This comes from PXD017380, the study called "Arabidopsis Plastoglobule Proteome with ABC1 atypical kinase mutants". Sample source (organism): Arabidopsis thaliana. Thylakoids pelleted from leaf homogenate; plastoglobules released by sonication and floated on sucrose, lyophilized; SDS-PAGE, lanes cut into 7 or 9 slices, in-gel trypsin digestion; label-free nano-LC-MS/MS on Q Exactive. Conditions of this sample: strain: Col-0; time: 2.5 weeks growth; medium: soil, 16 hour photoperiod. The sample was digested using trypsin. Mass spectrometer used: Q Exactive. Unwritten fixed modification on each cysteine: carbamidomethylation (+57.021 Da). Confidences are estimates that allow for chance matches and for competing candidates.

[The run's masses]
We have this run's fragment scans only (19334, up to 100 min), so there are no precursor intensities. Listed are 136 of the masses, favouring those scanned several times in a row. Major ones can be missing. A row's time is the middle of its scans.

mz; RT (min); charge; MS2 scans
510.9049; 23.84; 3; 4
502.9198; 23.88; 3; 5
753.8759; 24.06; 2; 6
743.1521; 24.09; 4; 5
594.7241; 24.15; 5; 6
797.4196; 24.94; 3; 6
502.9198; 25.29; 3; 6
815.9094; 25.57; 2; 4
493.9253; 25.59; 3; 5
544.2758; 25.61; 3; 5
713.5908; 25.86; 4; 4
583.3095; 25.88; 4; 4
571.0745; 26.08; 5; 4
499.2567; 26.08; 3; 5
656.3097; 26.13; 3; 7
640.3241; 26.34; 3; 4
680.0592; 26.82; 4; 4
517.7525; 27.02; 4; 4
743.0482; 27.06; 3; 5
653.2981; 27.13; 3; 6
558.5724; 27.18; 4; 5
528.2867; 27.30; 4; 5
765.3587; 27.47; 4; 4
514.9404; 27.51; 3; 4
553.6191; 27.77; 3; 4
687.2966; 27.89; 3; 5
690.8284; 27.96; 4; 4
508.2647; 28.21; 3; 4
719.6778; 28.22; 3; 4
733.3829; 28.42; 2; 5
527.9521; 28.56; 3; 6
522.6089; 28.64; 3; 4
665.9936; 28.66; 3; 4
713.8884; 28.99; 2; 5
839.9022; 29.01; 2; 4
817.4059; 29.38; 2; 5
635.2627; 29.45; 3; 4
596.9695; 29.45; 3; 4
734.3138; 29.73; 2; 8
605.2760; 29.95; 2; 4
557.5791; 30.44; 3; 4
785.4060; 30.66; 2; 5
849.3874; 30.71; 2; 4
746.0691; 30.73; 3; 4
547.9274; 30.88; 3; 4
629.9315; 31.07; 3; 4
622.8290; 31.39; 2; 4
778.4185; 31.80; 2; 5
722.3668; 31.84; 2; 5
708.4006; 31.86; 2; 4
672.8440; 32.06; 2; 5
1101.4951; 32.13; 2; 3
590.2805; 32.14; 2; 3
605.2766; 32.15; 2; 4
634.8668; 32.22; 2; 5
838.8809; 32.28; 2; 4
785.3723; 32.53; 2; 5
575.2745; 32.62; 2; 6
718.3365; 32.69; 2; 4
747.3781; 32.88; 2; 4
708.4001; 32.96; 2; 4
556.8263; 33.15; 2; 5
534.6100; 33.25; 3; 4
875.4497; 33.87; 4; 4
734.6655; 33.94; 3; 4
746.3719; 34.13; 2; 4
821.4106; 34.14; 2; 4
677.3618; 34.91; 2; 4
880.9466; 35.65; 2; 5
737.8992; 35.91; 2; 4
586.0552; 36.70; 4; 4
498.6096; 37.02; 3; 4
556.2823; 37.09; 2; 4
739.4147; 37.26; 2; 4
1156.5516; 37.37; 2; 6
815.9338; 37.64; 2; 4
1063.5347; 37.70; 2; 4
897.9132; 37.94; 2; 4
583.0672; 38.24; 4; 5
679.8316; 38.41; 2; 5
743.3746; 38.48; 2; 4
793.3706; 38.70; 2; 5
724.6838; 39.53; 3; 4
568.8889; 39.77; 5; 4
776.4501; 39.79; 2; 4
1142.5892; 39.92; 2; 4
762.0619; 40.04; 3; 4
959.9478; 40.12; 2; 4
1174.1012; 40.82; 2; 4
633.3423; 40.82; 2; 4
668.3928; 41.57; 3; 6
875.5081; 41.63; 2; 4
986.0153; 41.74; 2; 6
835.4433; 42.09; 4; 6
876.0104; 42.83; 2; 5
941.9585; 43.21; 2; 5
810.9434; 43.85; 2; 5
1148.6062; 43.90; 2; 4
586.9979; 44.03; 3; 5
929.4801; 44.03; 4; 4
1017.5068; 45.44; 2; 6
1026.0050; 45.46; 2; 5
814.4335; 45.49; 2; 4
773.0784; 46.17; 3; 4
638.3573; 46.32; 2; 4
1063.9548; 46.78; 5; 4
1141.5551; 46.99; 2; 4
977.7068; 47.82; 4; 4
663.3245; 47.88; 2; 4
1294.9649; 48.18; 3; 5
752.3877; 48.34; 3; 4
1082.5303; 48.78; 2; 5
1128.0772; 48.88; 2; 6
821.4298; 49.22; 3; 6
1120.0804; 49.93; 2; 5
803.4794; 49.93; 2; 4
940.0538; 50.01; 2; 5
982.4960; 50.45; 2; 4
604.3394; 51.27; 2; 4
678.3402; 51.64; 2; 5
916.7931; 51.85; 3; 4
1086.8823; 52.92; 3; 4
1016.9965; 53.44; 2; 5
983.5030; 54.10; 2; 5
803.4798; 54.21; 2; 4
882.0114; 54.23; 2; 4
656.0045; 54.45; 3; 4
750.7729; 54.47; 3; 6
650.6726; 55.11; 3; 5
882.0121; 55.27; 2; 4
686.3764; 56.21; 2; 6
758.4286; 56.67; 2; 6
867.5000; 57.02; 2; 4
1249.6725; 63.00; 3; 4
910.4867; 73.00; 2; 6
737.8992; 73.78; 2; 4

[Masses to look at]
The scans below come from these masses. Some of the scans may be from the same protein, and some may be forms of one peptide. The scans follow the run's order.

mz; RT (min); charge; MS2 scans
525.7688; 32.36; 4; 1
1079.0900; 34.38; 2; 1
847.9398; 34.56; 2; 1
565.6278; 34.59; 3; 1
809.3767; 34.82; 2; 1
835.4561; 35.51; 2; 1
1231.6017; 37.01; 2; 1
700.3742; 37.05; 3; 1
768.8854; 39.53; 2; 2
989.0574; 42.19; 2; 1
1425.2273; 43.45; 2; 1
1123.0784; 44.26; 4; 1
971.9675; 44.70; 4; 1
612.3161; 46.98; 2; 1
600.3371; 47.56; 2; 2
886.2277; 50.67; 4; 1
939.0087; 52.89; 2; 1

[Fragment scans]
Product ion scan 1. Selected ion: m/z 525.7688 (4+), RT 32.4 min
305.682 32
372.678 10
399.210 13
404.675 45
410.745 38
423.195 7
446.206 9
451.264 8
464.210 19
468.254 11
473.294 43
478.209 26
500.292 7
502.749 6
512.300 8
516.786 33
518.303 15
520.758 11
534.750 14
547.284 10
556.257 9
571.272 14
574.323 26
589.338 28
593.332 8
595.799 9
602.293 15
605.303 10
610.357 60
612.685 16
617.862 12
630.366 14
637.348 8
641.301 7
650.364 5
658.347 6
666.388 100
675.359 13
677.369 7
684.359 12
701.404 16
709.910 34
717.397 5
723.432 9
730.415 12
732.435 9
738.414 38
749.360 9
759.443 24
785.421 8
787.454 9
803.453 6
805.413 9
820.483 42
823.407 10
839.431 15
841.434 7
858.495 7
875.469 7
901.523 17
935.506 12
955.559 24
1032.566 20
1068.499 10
Peak annotations: 723.43: y7 | 820.48: y8 +P | 410.75: y8 2+ | 935.51: y9 +D | 468.25: y9 2+ | 1032.57: y10 +P | 516.79: y10 2+ | 556.26: b5 | 404.68: b7 2+ +HD | 478.21: b8 2+ +F | 1068.50: b9 +I | 534.75: b9 2+ | 803.45: y8-NH3
Leading candidate: M[+15.9949]HTLGHDFIPDPIHAGGLR (90%)
From: tryptophan synthase (AXX17_At5g35860, A0A178UFQ0)

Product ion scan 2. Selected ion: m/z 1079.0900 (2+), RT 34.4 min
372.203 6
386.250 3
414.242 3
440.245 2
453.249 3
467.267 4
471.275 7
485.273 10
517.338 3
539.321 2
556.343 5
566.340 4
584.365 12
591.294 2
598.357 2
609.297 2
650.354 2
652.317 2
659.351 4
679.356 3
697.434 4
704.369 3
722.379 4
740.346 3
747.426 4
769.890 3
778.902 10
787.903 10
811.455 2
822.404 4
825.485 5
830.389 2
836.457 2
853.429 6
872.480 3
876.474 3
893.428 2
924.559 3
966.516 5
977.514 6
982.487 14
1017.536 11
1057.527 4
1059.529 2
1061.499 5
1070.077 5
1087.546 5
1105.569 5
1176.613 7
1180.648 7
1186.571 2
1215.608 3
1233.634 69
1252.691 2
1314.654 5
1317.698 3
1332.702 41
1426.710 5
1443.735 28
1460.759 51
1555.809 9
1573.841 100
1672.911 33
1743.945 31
Peak annotations: 517.34: y4 | 747.43: y6 +TE | 876.47: y7 +E | 977.51: y8 +T | 1105.57: y9 +Q | 1176.61: y10 +A | 1233.63: y11 +G | 1332.70: y12 +V | 1460.76: y13 +Q | 1573.84: y14 +I | 1672.91: y15 +V | 1743.95: y16 +A | 872.48: y16 2+ | 414.24: b5 | 485.27: b6 +A | 697.43: b8 +VI | 825.49: b9 +Q | 924.56: b10 +V | 1180.65: b13 +GAQ | 1087.55: y9-H2O | 1215.61: y11-H2O | 1443.74: y13-NH3 | 722.38: y13-NH3 2+ | 1555.81: y14-H2O | 778.90: y14-NH3 2+ | 467.27: b6-H2O | 566.34: b7-H2O | 1070.08: prec-H2O 2+
Leading candidate: LSGGVAVIQVGAQTETELKEK (99%)
From: Chaperonin 60 subunit beta 1, chloroplastic (CPN60B1, P21240) (or a close relative)

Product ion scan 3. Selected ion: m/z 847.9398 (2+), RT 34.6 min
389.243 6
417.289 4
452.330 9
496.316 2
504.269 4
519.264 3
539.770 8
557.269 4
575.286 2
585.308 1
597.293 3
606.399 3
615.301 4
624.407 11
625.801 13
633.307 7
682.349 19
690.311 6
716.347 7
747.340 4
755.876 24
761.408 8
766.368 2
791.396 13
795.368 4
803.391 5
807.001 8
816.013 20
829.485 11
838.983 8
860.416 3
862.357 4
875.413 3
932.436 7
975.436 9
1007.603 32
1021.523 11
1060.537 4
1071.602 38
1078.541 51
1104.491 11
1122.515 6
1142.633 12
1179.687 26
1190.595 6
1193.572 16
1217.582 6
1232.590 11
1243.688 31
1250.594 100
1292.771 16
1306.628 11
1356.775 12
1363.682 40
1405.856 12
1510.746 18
Peak annotations: 389.24: y3 +LEK | 504.27: y4 +D | 633.31: y5 +E | 761.41: y6 +K | 1021.52: y8 +PY | 1078.54: y9 +G | 539.77: y9 2+ | 1193.57: y10 +D | 597.29: y10 2+ | 1250.59: y11 +G | 625.80: y11 2+ | 1363.68: y12 +I | 682.35: y12 2+ | 1510.75: y13 +F | 755.88: y13 2+ | 791.40: y14 2+ +A | 1306.63: b12 | 615.30: y5-H2O | 1060.54: y9-H2O | 1232.59: y11-H2O | 766.37: b14-NH3 2+
Leading candidate: IAFIGDGPYKEDLEK (99%)
From: Sulfoquinovosyl transferase SQD2 (SQD2, Q8S4F6)

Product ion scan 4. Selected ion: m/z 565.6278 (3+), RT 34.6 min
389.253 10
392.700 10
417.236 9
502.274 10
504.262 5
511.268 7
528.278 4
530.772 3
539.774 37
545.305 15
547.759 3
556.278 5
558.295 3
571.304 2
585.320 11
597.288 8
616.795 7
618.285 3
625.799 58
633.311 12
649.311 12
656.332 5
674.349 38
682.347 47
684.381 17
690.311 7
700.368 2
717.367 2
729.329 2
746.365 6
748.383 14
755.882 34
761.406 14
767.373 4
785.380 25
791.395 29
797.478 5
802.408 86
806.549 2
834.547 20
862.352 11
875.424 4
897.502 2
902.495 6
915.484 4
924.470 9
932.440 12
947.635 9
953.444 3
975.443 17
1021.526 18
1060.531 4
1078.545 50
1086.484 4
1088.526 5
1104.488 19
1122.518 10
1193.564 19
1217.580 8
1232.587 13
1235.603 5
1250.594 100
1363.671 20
Same neutral mass as scan 3, in a different charge state and at about the same time. Recurring here: scan 3's y10, y10 2+, y11, y11 2+, y12, y12 2+, y13 2+ and y14 2+.
Peak annotations: 504.26: y4 | 633.31: y5 +E | 761.41: y6 +K | 924.47: y7 +Y | 1021.53: y8 +P | 511.27: y8 2+ | 1078.55: y9 +G | 539.77: y9 2+ | 1193.56: y10 +D | 597.29: y10 2+ | 1250.59: y11 +G | 625.80: y11 2+ | 1363.67: y12 +I | 682.35: y12 2+ | 755.88: y13 2+ +F | 791.40: y14 2+ +A | 674.35: b7 | 1060.53: y9-H2O | 530.77: y9-H2O 2+ | 1232.59: y11-H2O | 616.80: y11-H2O 2+ | 656.33: b7-H2O
Leading candidate: IAFIGDGPYKEDLEK (99%)
From: Sulfoquinovosyl transferase SQD2 (SQD2, Q8S4F6)

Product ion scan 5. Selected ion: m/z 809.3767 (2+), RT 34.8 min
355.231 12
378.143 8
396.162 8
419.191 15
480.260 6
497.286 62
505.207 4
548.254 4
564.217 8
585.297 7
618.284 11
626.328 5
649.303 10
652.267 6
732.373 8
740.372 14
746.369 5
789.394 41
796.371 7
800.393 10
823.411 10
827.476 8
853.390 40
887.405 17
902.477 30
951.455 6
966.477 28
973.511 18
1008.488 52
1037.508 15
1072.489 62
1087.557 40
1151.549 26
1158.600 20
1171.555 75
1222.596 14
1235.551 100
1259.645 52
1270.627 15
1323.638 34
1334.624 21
Peak annotations: 548.25: y4 | 649.30: y5 +T | 796.37: y6 +F | 853.39: y7 +G | 966.48: y8 +L | 1037.51: y9 +A | 1151.55: y10 +N | 1222.60: y11 +A | 1323.64: y12 +T | 396.16: b3 +FM[+15.9949]T | 652.27: b6 +ANA | 732.37: y6-CH4SO | 789.39: y7-CH4SO | 902.48: y8-CH4SO | 973.51: y9-CH4SO | 1087.56: y10-CH4SO | 1158.60: y11-CH4SO | 1259.65: y12-CH4SO | 378.14: b3-H2O | 564.22: b5-NH3 | 951.46: b9-H2O
Leading candidate: FM[+15.9949]TANALGFTEPM[+15.9949]R (99%)
From: Argininosuccinate lyase, chloroplastic (At5g10920, Q9LEU8)
Likely co-fragmented peptide: VALVYGQM[+15.9949]NEPPGAR, charge 2, m/z 809.41; its peaks: 497.29: y5 | 626.33: y6 | 740.37: y7 | 887.41: y8 | 1072.49: y10 | 1235.55: y11 | 1334.62: y12

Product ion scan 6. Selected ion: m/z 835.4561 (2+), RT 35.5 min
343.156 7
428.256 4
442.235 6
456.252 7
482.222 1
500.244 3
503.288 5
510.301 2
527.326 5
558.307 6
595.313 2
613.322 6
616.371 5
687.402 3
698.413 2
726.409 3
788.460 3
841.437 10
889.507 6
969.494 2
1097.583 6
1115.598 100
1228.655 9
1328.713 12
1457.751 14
Peak annotations: 503.29: y4 | 616.37: y5 +L | 687.40: y6 +A | 788.46: y7 +T | 889.51: y8 +T | 1115.60: y10 +PE | 558.31: y10 2+ | 1328.71: y13 +GGV | 1457.75: y14 +E | 456.25: b5 | 1097.58: y10-H2O | 428.26: a5 | 613.32: internal PETTAL
Leading candidate: VIEGGVPETTALLDQK (99%)
From: Aldehyde dehydrogenase family 3 member I1, chloroplastic (ALDH3I1, Q8W033)

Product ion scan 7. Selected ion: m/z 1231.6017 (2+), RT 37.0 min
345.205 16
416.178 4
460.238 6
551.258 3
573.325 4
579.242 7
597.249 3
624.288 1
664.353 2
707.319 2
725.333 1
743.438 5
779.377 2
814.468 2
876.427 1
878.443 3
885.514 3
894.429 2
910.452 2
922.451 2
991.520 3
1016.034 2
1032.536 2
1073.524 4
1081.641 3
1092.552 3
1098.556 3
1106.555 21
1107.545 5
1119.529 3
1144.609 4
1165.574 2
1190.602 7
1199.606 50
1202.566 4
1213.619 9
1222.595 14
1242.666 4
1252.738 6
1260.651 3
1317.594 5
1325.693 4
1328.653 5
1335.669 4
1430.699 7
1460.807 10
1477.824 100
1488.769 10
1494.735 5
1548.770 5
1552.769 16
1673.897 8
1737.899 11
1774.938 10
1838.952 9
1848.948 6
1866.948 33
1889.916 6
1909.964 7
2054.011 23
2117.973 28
Peak annotations: 460.24: y4 | 573.33: y5 +I | 743.44: y7 +GI | 814.47: y8 +A | 885.51: y9 +A | 1032.54: y10 +M[+15.9949] | 1260.65: y12 +DL | 1552.77: y14 +YE | 1737.90: y16 +GK | 1838.95: y17 +T | 1909.96: y18 +A | 624.29: b6 | 725.33: b7 +T | 910.45: b9 +GK | 1073.52: b10 +Y | 1202.57: b11 +E | 1317.59: b12 +D | 1430.70: b13 +L | 1889.92: b18 | 2117.97: b20 +ID | 1081.64: y11-CH4SO | 1242.67: y12-H2O | 1488.77: y14-CH4SO | 1673.90: y16-CH4SO | 1774.94: y17-CH4SO | 707.32: b7-H2O | 2054.01: b20-CH4SO | 1199.61: prec-CH4SO 2+ | 1222.60: prec-H2O 2+
Leading candidate: FGYNAATGKYEDLM[+15.9949]AAGIIDPTK (99%)
From: Chaperonin 60 subunit beta 1, chloroplastic (CPN60B1, P21240) (or a close relative)

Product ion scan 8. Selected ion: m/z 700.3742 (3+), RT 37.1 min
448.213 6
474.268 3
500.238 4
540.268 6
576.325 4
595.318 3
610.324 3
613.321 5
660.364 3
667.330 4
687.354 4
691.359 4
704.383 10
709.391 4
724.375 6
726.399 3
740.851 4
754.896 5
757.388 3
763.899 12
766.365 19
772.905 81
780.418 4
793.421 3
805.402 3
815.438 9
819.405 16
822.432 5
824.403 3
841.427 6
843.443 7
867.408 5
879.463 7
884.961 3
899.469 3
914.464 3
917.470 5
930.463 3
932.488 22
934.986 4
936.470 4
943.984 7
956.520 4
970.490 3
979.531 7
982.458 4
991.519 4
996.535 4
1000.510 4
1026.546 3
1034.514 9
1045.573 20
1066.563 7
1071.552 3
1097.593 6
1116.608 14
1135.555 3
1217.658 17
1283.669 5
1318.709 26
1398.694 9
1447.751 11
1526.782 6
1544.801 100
Against scan 6, the neutral mass is about 429.20 Da heavier. Moved by the same mass: that scan's y4 to 932.49 (y7 here), y5 to 1045.57 (y8 here), y6 to 1116.61 (y9 here), y7 to 1217.66 (y10 here), y8 to 1318.71 (y11 here).
Peak annotations: 576.33: y4 | 704.38: y5 +Q | 819.41: y6 +D | 932.49: y7 +L | 1045.57: y8 +L | 1116.61: y9 +A | 1217.66: y10 +T | 1318.71: y11 +T | 1447.75: y12 +E | 724.38: y12 2+ | 1544.80: y13 +P | 772.91: y13 2+ | 822.43: y14 2+ +V | 879.46: y16 2+ +GG | 943.98: y17 2+ +E | 1000.51: y18 2+ +I | 687.35: y5-NH3 | 914.46: y7-H2O | 1526.78: y13-H2O | 763.90: y13-H2O 2+ | 934.99: y17-H2O 2+ | 991.52: y18-H2O 2+ | 500.24: internal PETTA | 613.32: internal PETTAL
Leading candidate: VIEGGVPETTALLDQKWDK (99%)
From: Aldehyde dehydrogenase family 3 member I1, chloroplastic (ALDH3I1, Q8W033)

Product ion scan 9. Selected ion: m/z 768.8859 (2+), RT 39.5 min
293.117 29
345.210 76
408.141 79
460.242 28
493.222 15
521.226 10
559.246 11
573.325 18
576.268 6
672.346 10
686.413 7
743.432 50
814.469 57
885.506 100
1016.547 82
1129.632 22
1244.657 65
Against scan 7, this peptide measures about 925.43 Da lighter. The peaks in common include that scan's y4, y5, y7, y8 and y9.
Peak annotations: 345.21: y3 +PTK | 460.24: y4 +D | 573.33: y5 +I | 686.41: y6 +I | 743.43: y7 +G | 814.47: y8 +A | 885.51: y9 +A | 1016.55: y10 +M | 1129.63: y11 +L | 1244.66: y12 +D | 293.12: b2 +YE | 408.14: b3 +D | 521.23: b4 +L
Leading candidate: YEDLMAAGIIDPTK (99%)
From: Chaperonin 60 subunit beta 1, chloroplastic (CPN60B1, P21240) (or a close relative)

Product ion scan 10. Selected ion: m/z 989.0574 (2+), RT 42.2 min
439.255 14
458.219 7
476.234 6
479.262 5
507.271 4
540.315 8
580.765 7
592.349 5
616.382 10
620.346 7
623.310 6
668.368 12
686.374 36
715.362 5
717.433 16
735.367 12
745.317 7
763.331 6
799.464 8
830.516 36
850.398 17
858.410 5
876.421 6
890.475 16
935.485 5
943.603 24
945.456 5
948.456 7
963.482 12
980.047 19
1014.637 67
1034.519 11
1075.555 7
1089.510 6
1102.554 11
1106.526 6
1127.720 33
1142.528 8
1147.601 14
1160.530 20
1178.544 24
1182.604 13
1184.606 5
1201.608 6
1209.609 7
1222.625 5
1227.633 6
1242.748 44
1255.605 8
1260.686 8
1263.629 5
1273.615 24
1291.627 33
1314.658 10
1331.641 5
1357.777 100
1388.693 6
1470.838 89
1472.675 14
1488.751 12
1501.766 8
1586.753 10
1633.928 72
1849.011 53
Peak annotations: 616.38: y6 | 717.43: y7 +T | 830.52: y8 +L | 943.60: y9 +I | 1014.64: y10 +A | 1127.72: y11 +I | 1242.75: y12 +D | 1357.78: y13 +D | 1633.93: y15 +YL | 1849.01: y17 +SQ | 620.35: b5 | 735.37: b6 +D | 850.40: b7 +D | 963.48: b8 +I | 1034.52: b9 +A | 1147.60: b10 +I | 1260.69: b11 +L | 592.35: a5 | 935.49: a8 | 980.05: prec-H2O 2+
Leading candidate: KSQYLDDIAILTGATVIR (99%)
From: Chaperonin 60 subunit beta 1, chloroplastic (CPN60B1, P21240) (or a close relative)

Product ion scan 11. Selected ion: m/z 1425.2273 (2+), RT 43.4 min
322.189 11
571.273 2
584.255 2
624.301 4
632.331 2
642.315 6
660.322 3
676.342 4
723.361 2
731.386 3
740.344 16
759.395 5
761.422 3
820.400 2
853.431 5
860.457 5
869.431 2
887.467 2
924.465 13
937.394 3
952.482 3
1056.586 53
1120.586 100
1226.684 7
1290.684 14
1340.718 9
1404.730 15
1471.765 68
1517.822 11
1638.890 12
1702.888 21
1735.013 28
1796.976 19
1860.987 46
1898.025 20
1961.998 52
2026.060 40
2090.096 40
Peak annotations: 322.19: y2 +FR | 584.26: y4 +M[+15.9949]D | 740.34: y6 +GV | 853.43: y7 +L | 924.47: y8 +A | 1120.59: y10 +PV | 1290.68: y12 +GI | 1404.73: y13 +N | 1517.82: y14 +L | 1702.89: y16 +GQ | 1860.99: y18 +GT | 1962.00: y19 +T | 2090.10: y20 +Q | 660.32: b7 | 759.40: b8 +V | 676.34: y6-CH4SO | 1056.59: y10-CH4SO | 1796.98: y18-CH4SO | 1898.03: y19-CH4SO | 571.27: b6-H2O | 642.32: b7-H2O | 869.43: b9-H2O | 632.33: a7
Leading candidate: TTGLTDAVQTGTGQLNGIPVALGVM[+15.9949]DFR selected as M+1 (75%) or TTGLTDAVQ[+0.9840]TGTGQLNGIPVALGVM[+15.9949]DFR (15%)
A deamidated peptide is hard to tell from a heavier isotope of the unmodified one.
From: Acetyl-coenzyme A carboxylase carboxyl transferase subunit beta, chloroplastic (accD, P56765)

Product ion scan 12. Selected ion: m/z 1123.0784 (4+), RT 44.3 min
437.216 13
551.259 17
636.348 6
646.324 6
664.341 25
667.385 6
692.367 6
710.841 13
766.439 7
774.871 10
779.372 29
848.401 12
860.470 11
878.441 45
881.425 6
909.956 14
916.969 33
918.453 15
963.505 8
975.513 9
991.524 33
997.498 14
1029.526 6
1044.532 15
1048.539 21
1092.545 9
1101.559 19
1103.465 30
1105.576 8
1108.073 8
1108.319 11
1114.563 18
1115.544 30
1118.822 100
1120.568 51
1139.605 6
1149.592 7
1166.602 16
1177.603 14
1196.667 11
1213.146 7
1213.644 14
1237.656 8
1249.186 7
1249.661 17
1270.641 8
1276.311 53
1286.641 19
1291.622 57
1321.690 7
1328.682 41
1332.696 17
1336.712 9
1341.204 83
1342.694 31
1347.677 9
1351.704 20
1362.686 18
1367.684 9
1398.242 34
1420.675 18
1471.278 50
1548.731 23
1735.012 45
Peak annotations: no ion series assigned
Leading candidate: no peptide assigned

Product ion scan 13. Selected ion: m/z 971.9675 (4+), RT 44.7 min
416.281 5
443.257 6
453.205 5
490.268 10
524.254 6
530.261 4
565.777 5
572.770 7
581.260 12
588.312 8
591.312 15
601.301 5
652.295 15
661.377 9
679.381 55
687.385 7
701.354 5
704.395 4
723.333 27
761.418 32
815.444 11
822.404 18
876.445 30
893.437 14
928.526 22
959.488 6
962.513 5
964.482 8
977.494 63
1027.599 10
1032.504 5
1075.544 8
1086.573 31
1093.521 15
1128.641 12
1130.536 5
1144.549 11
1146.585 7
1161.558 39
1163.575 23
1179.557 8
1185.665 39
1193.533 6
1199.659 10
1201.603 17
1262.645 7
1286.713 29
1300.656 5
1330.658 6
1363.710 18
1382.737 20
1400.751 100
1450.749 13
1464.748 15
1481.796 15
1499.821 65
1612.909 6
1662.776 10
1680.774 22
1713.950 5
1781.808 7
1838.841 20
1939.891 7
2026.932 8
Peak annotations: 490.27: y4 | 591.31: y5 +T | 704.40: y6 +L | 761.42: y7 +G | 876.45: y8 +D | 977.49: y9 +T | 1163.58: y10 +W | 1680.77: y14 | 1781.81: y15 +T | 1838.84: y16 +G | 1939.89: y17 +T | 2026.93: y18 +S | 679.38: b7 | 1330.66: b14 | 959.49: y9-H2O | 1662.78: y14-H2O | 661.38: b7-H2O | 581.26: internal PPEEAG
Leading candidate: VTPQPGVPPEEAGAAVAAESSTGTWTTEWTDGLTSLDR (40%)

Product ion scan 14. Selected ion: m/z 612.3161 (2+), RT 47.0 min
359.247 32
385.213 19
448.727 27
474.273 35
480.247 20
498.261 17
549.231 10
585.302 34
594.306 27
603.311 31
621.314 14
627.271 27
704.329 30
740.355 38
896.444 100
Peak annotations: 474.27: y4 | 627.27: y5 +E[+23.9581] | 740.36: y6 +L | 896.44: y8 +GV | 448.73: y8 2+ | 498.26: y9 2+ +V | 385.21: b4 | 603.31: prec-H2O 2+
Leading candidate: DLVGVLEDAIR with an aluminium ion in place of three protons (+23.958 Da) (unlocalised) (90%)
From: Chaperonin 60 subunit beta 1, chloroplastic (CPN60B1, P21240) (or a close relative)

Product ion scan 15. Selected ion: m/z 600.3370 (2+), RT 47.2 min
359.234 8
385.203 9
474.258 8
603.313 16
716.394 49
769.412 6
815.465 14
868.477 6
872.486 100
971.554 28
Compared with scan 14, the neutral mass is about 23.96 Da lighter. The peaks in common include scan 14's b4. Shifted by that mass: that scan's y5 to 603.31, y6 to 716.39, y8 to 872.49.
Peak annotations: 359.23: y3 +AIR | 474.26: y4 +D | 603.31: y5 +E | 716.39: y6 +L | 815.47: y7 +V | 872.49: y8 +G | 971.55: y9 +V | 385.20: b4
Leading candidate: DLVGVLEDAIR (99%)
From: Chaperonin 60 subunit beta 1, chloroplastic (CPN60B1, P21240) (or a close relative)

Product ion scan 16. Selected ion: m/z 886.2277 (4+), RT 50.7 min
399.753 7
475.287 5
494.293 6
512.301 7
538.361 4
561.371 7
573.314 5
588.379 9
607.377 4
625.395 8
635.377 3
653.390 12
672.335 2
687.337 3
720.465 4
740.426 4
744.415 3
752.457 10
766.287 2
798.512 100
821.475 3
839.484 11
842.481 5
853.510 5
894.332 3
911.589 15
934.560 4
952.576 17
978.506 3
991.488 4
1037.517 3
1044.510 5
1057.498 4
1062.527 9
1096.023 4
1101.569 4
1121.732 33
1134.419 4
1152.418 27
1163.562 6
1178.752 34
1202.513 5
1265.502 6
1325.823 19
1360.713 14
Peak annotations: 475.29: y4 | 588.38: y5 +I | 798.51: y7 +PI | 399.75: y7 2+ | 911.59: y8 +L | 1121.73: y10 +PL | 561.37: y10 2+ | 1178.75: y11 +G | 1325.82: y12 +F | 625.40: b6 | 853.51: b8 +LD | 952.58: b9 +V | 494.29: b5-H2O | 607.38: b6-H2O | 720.47: b7-H2O | 934.56: b9-H2O | 538.36: internal PTILL | 653.39: internal PTILLD
Leading candidate: ISPTILLDVPEASSM[+15.9949]M[+15.9949]QEEIFGPLLPIITVQK (90%)
From: Aldehyde dehydrogenase family 3 member I1, chloroplastic (ALDH3I1, Q8W033)

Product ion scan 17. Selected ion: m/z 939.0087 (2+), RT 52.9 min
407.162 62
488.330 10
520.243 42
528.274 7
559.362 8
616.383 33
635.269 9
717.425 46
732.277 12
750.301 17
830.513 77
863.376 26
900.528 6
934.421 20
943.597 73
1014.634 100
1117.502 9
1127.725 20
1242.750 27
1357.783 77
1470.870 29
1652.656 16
Against scan 10, this peptide measures about 100.10 Da lighter. The peaks in common include that scan's y6, y7, y8, y9, y10, y11, y12 and y13. Shifted by that mass: scan 10's b5 to 520.24 (b4 here), b6 to 635.27 (b5 here), b7 to 750.30 (b6 here), b8 to 863.38 (b7 here), b9 to 934.42 (b8 here).
Peak annotations: 488.33: y4 | 559.36: y5 +A | 616.38: y6 +G | 717.43: y7 +T | 830.51: y8 +L | 943.60: y9 +I | 1014.63: y10 +A | 1127.73: y11 +I | 1242.75: y12 +D | 1357.78: y13 +D | 1470.87: y14 +L | 407.16: b3 +[+27.9949]-SQY | 520.24: b4 +L | 635.27: b5 +D | 750.30: b6 +D | 863.38: b7 +I | 934.42: b8 +A | 732.28: b6-H2O
Leading candidate: [+27.9949]-SQYLDDIAILTGATVIR (80%) or S[+27.9949]QYLDDIAILTGATVIR (5%)
The peaks do not settle the modification site.
From: Chaperonin 60 subunit beta 1, chloroplastic (CPN60B1, P21240) (or a close relative)

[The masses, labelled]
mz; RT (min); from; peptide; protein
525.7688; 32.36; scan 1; M[+15.9949]HTLGHDFIPDPIHAGGLR; tryptophan synthase (A0A178UFQ0)
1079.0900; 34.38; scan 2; LSGGVAVIQVGAQTETELKEK; CPN60B1 (or a close relative)
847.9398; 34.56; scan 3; IAFIGDGPYKEDLEK; SQD2
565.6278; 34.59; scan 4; IAFIGDGPYKEDLEK; SQD2
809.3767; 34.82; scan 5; FM[+15.9949]TANALGFTEPM[+15.9949]R; At5g10920
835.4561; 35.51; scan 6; VIEGGVPETTALLDQK; ALDH3I1
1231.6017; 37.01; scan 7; FGYNAATGKYEDLM[+15.9949]AAGIIDPTK; CPN60B1 (or a close relative)
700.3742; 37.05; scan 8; VIEGGVPETTALLDQKWDK; ALDH3I1
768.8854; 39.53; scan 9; YEDLMAAGIIDPTK; CPN60B1 (or a close relative)
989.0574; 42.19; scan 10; KSQYLDDIAILTGATVIR; CPN60B1 (or a close relative)
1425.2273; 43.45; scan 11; TTGLTDAVQTGTGQLNGIPVALGVM[+15.9949]DFR selected as M+1 (uncertain); accD
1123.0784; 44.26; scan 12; unknown; -
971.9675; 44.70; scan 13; VTPQPGVPPEEAGAAVAAESSTGTWTTEWTDGLTSLDR (only a guess); -
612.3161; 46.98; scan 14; DLVGVLEDAIR, carrying an aluminium ion in place of three protons (+23.958 Da) at an undetermined site; CPN60B1 (or a close relative)
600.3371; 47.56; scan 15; DLVGVLEDAIR; CPN60B1 (or a close relative)
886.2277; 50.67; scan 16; ISPTILLDVPEASSM[+15.9949]M[+15.9949]QEEIFGPLLPIITVQK; ALDH3I1
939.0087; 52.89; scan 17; [+27.9949]-SQYLDDIAILTGATVIR (site uncertain); CPN60B1 (or a close relative)

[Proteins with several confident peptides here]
- Scans 2, 7, 9, 10, 14, 15 and 17: 6 peptides of Chaperonin 60 subunit beta 1, chloroplastic (CPN60B1, P21240). These scans cover residues 286-296, 339-356, 426-446 and 533-555 of its 600 residues. Each could also come from a close relative.
- Scans 6, 8 and 16: 3 peptides of Aldehyde dehydrogenase family 3 member I1, chloroplastic (ALDH3I1, Q8W033). These scans cover residues 236-254 and 392-423 of its 550 residues.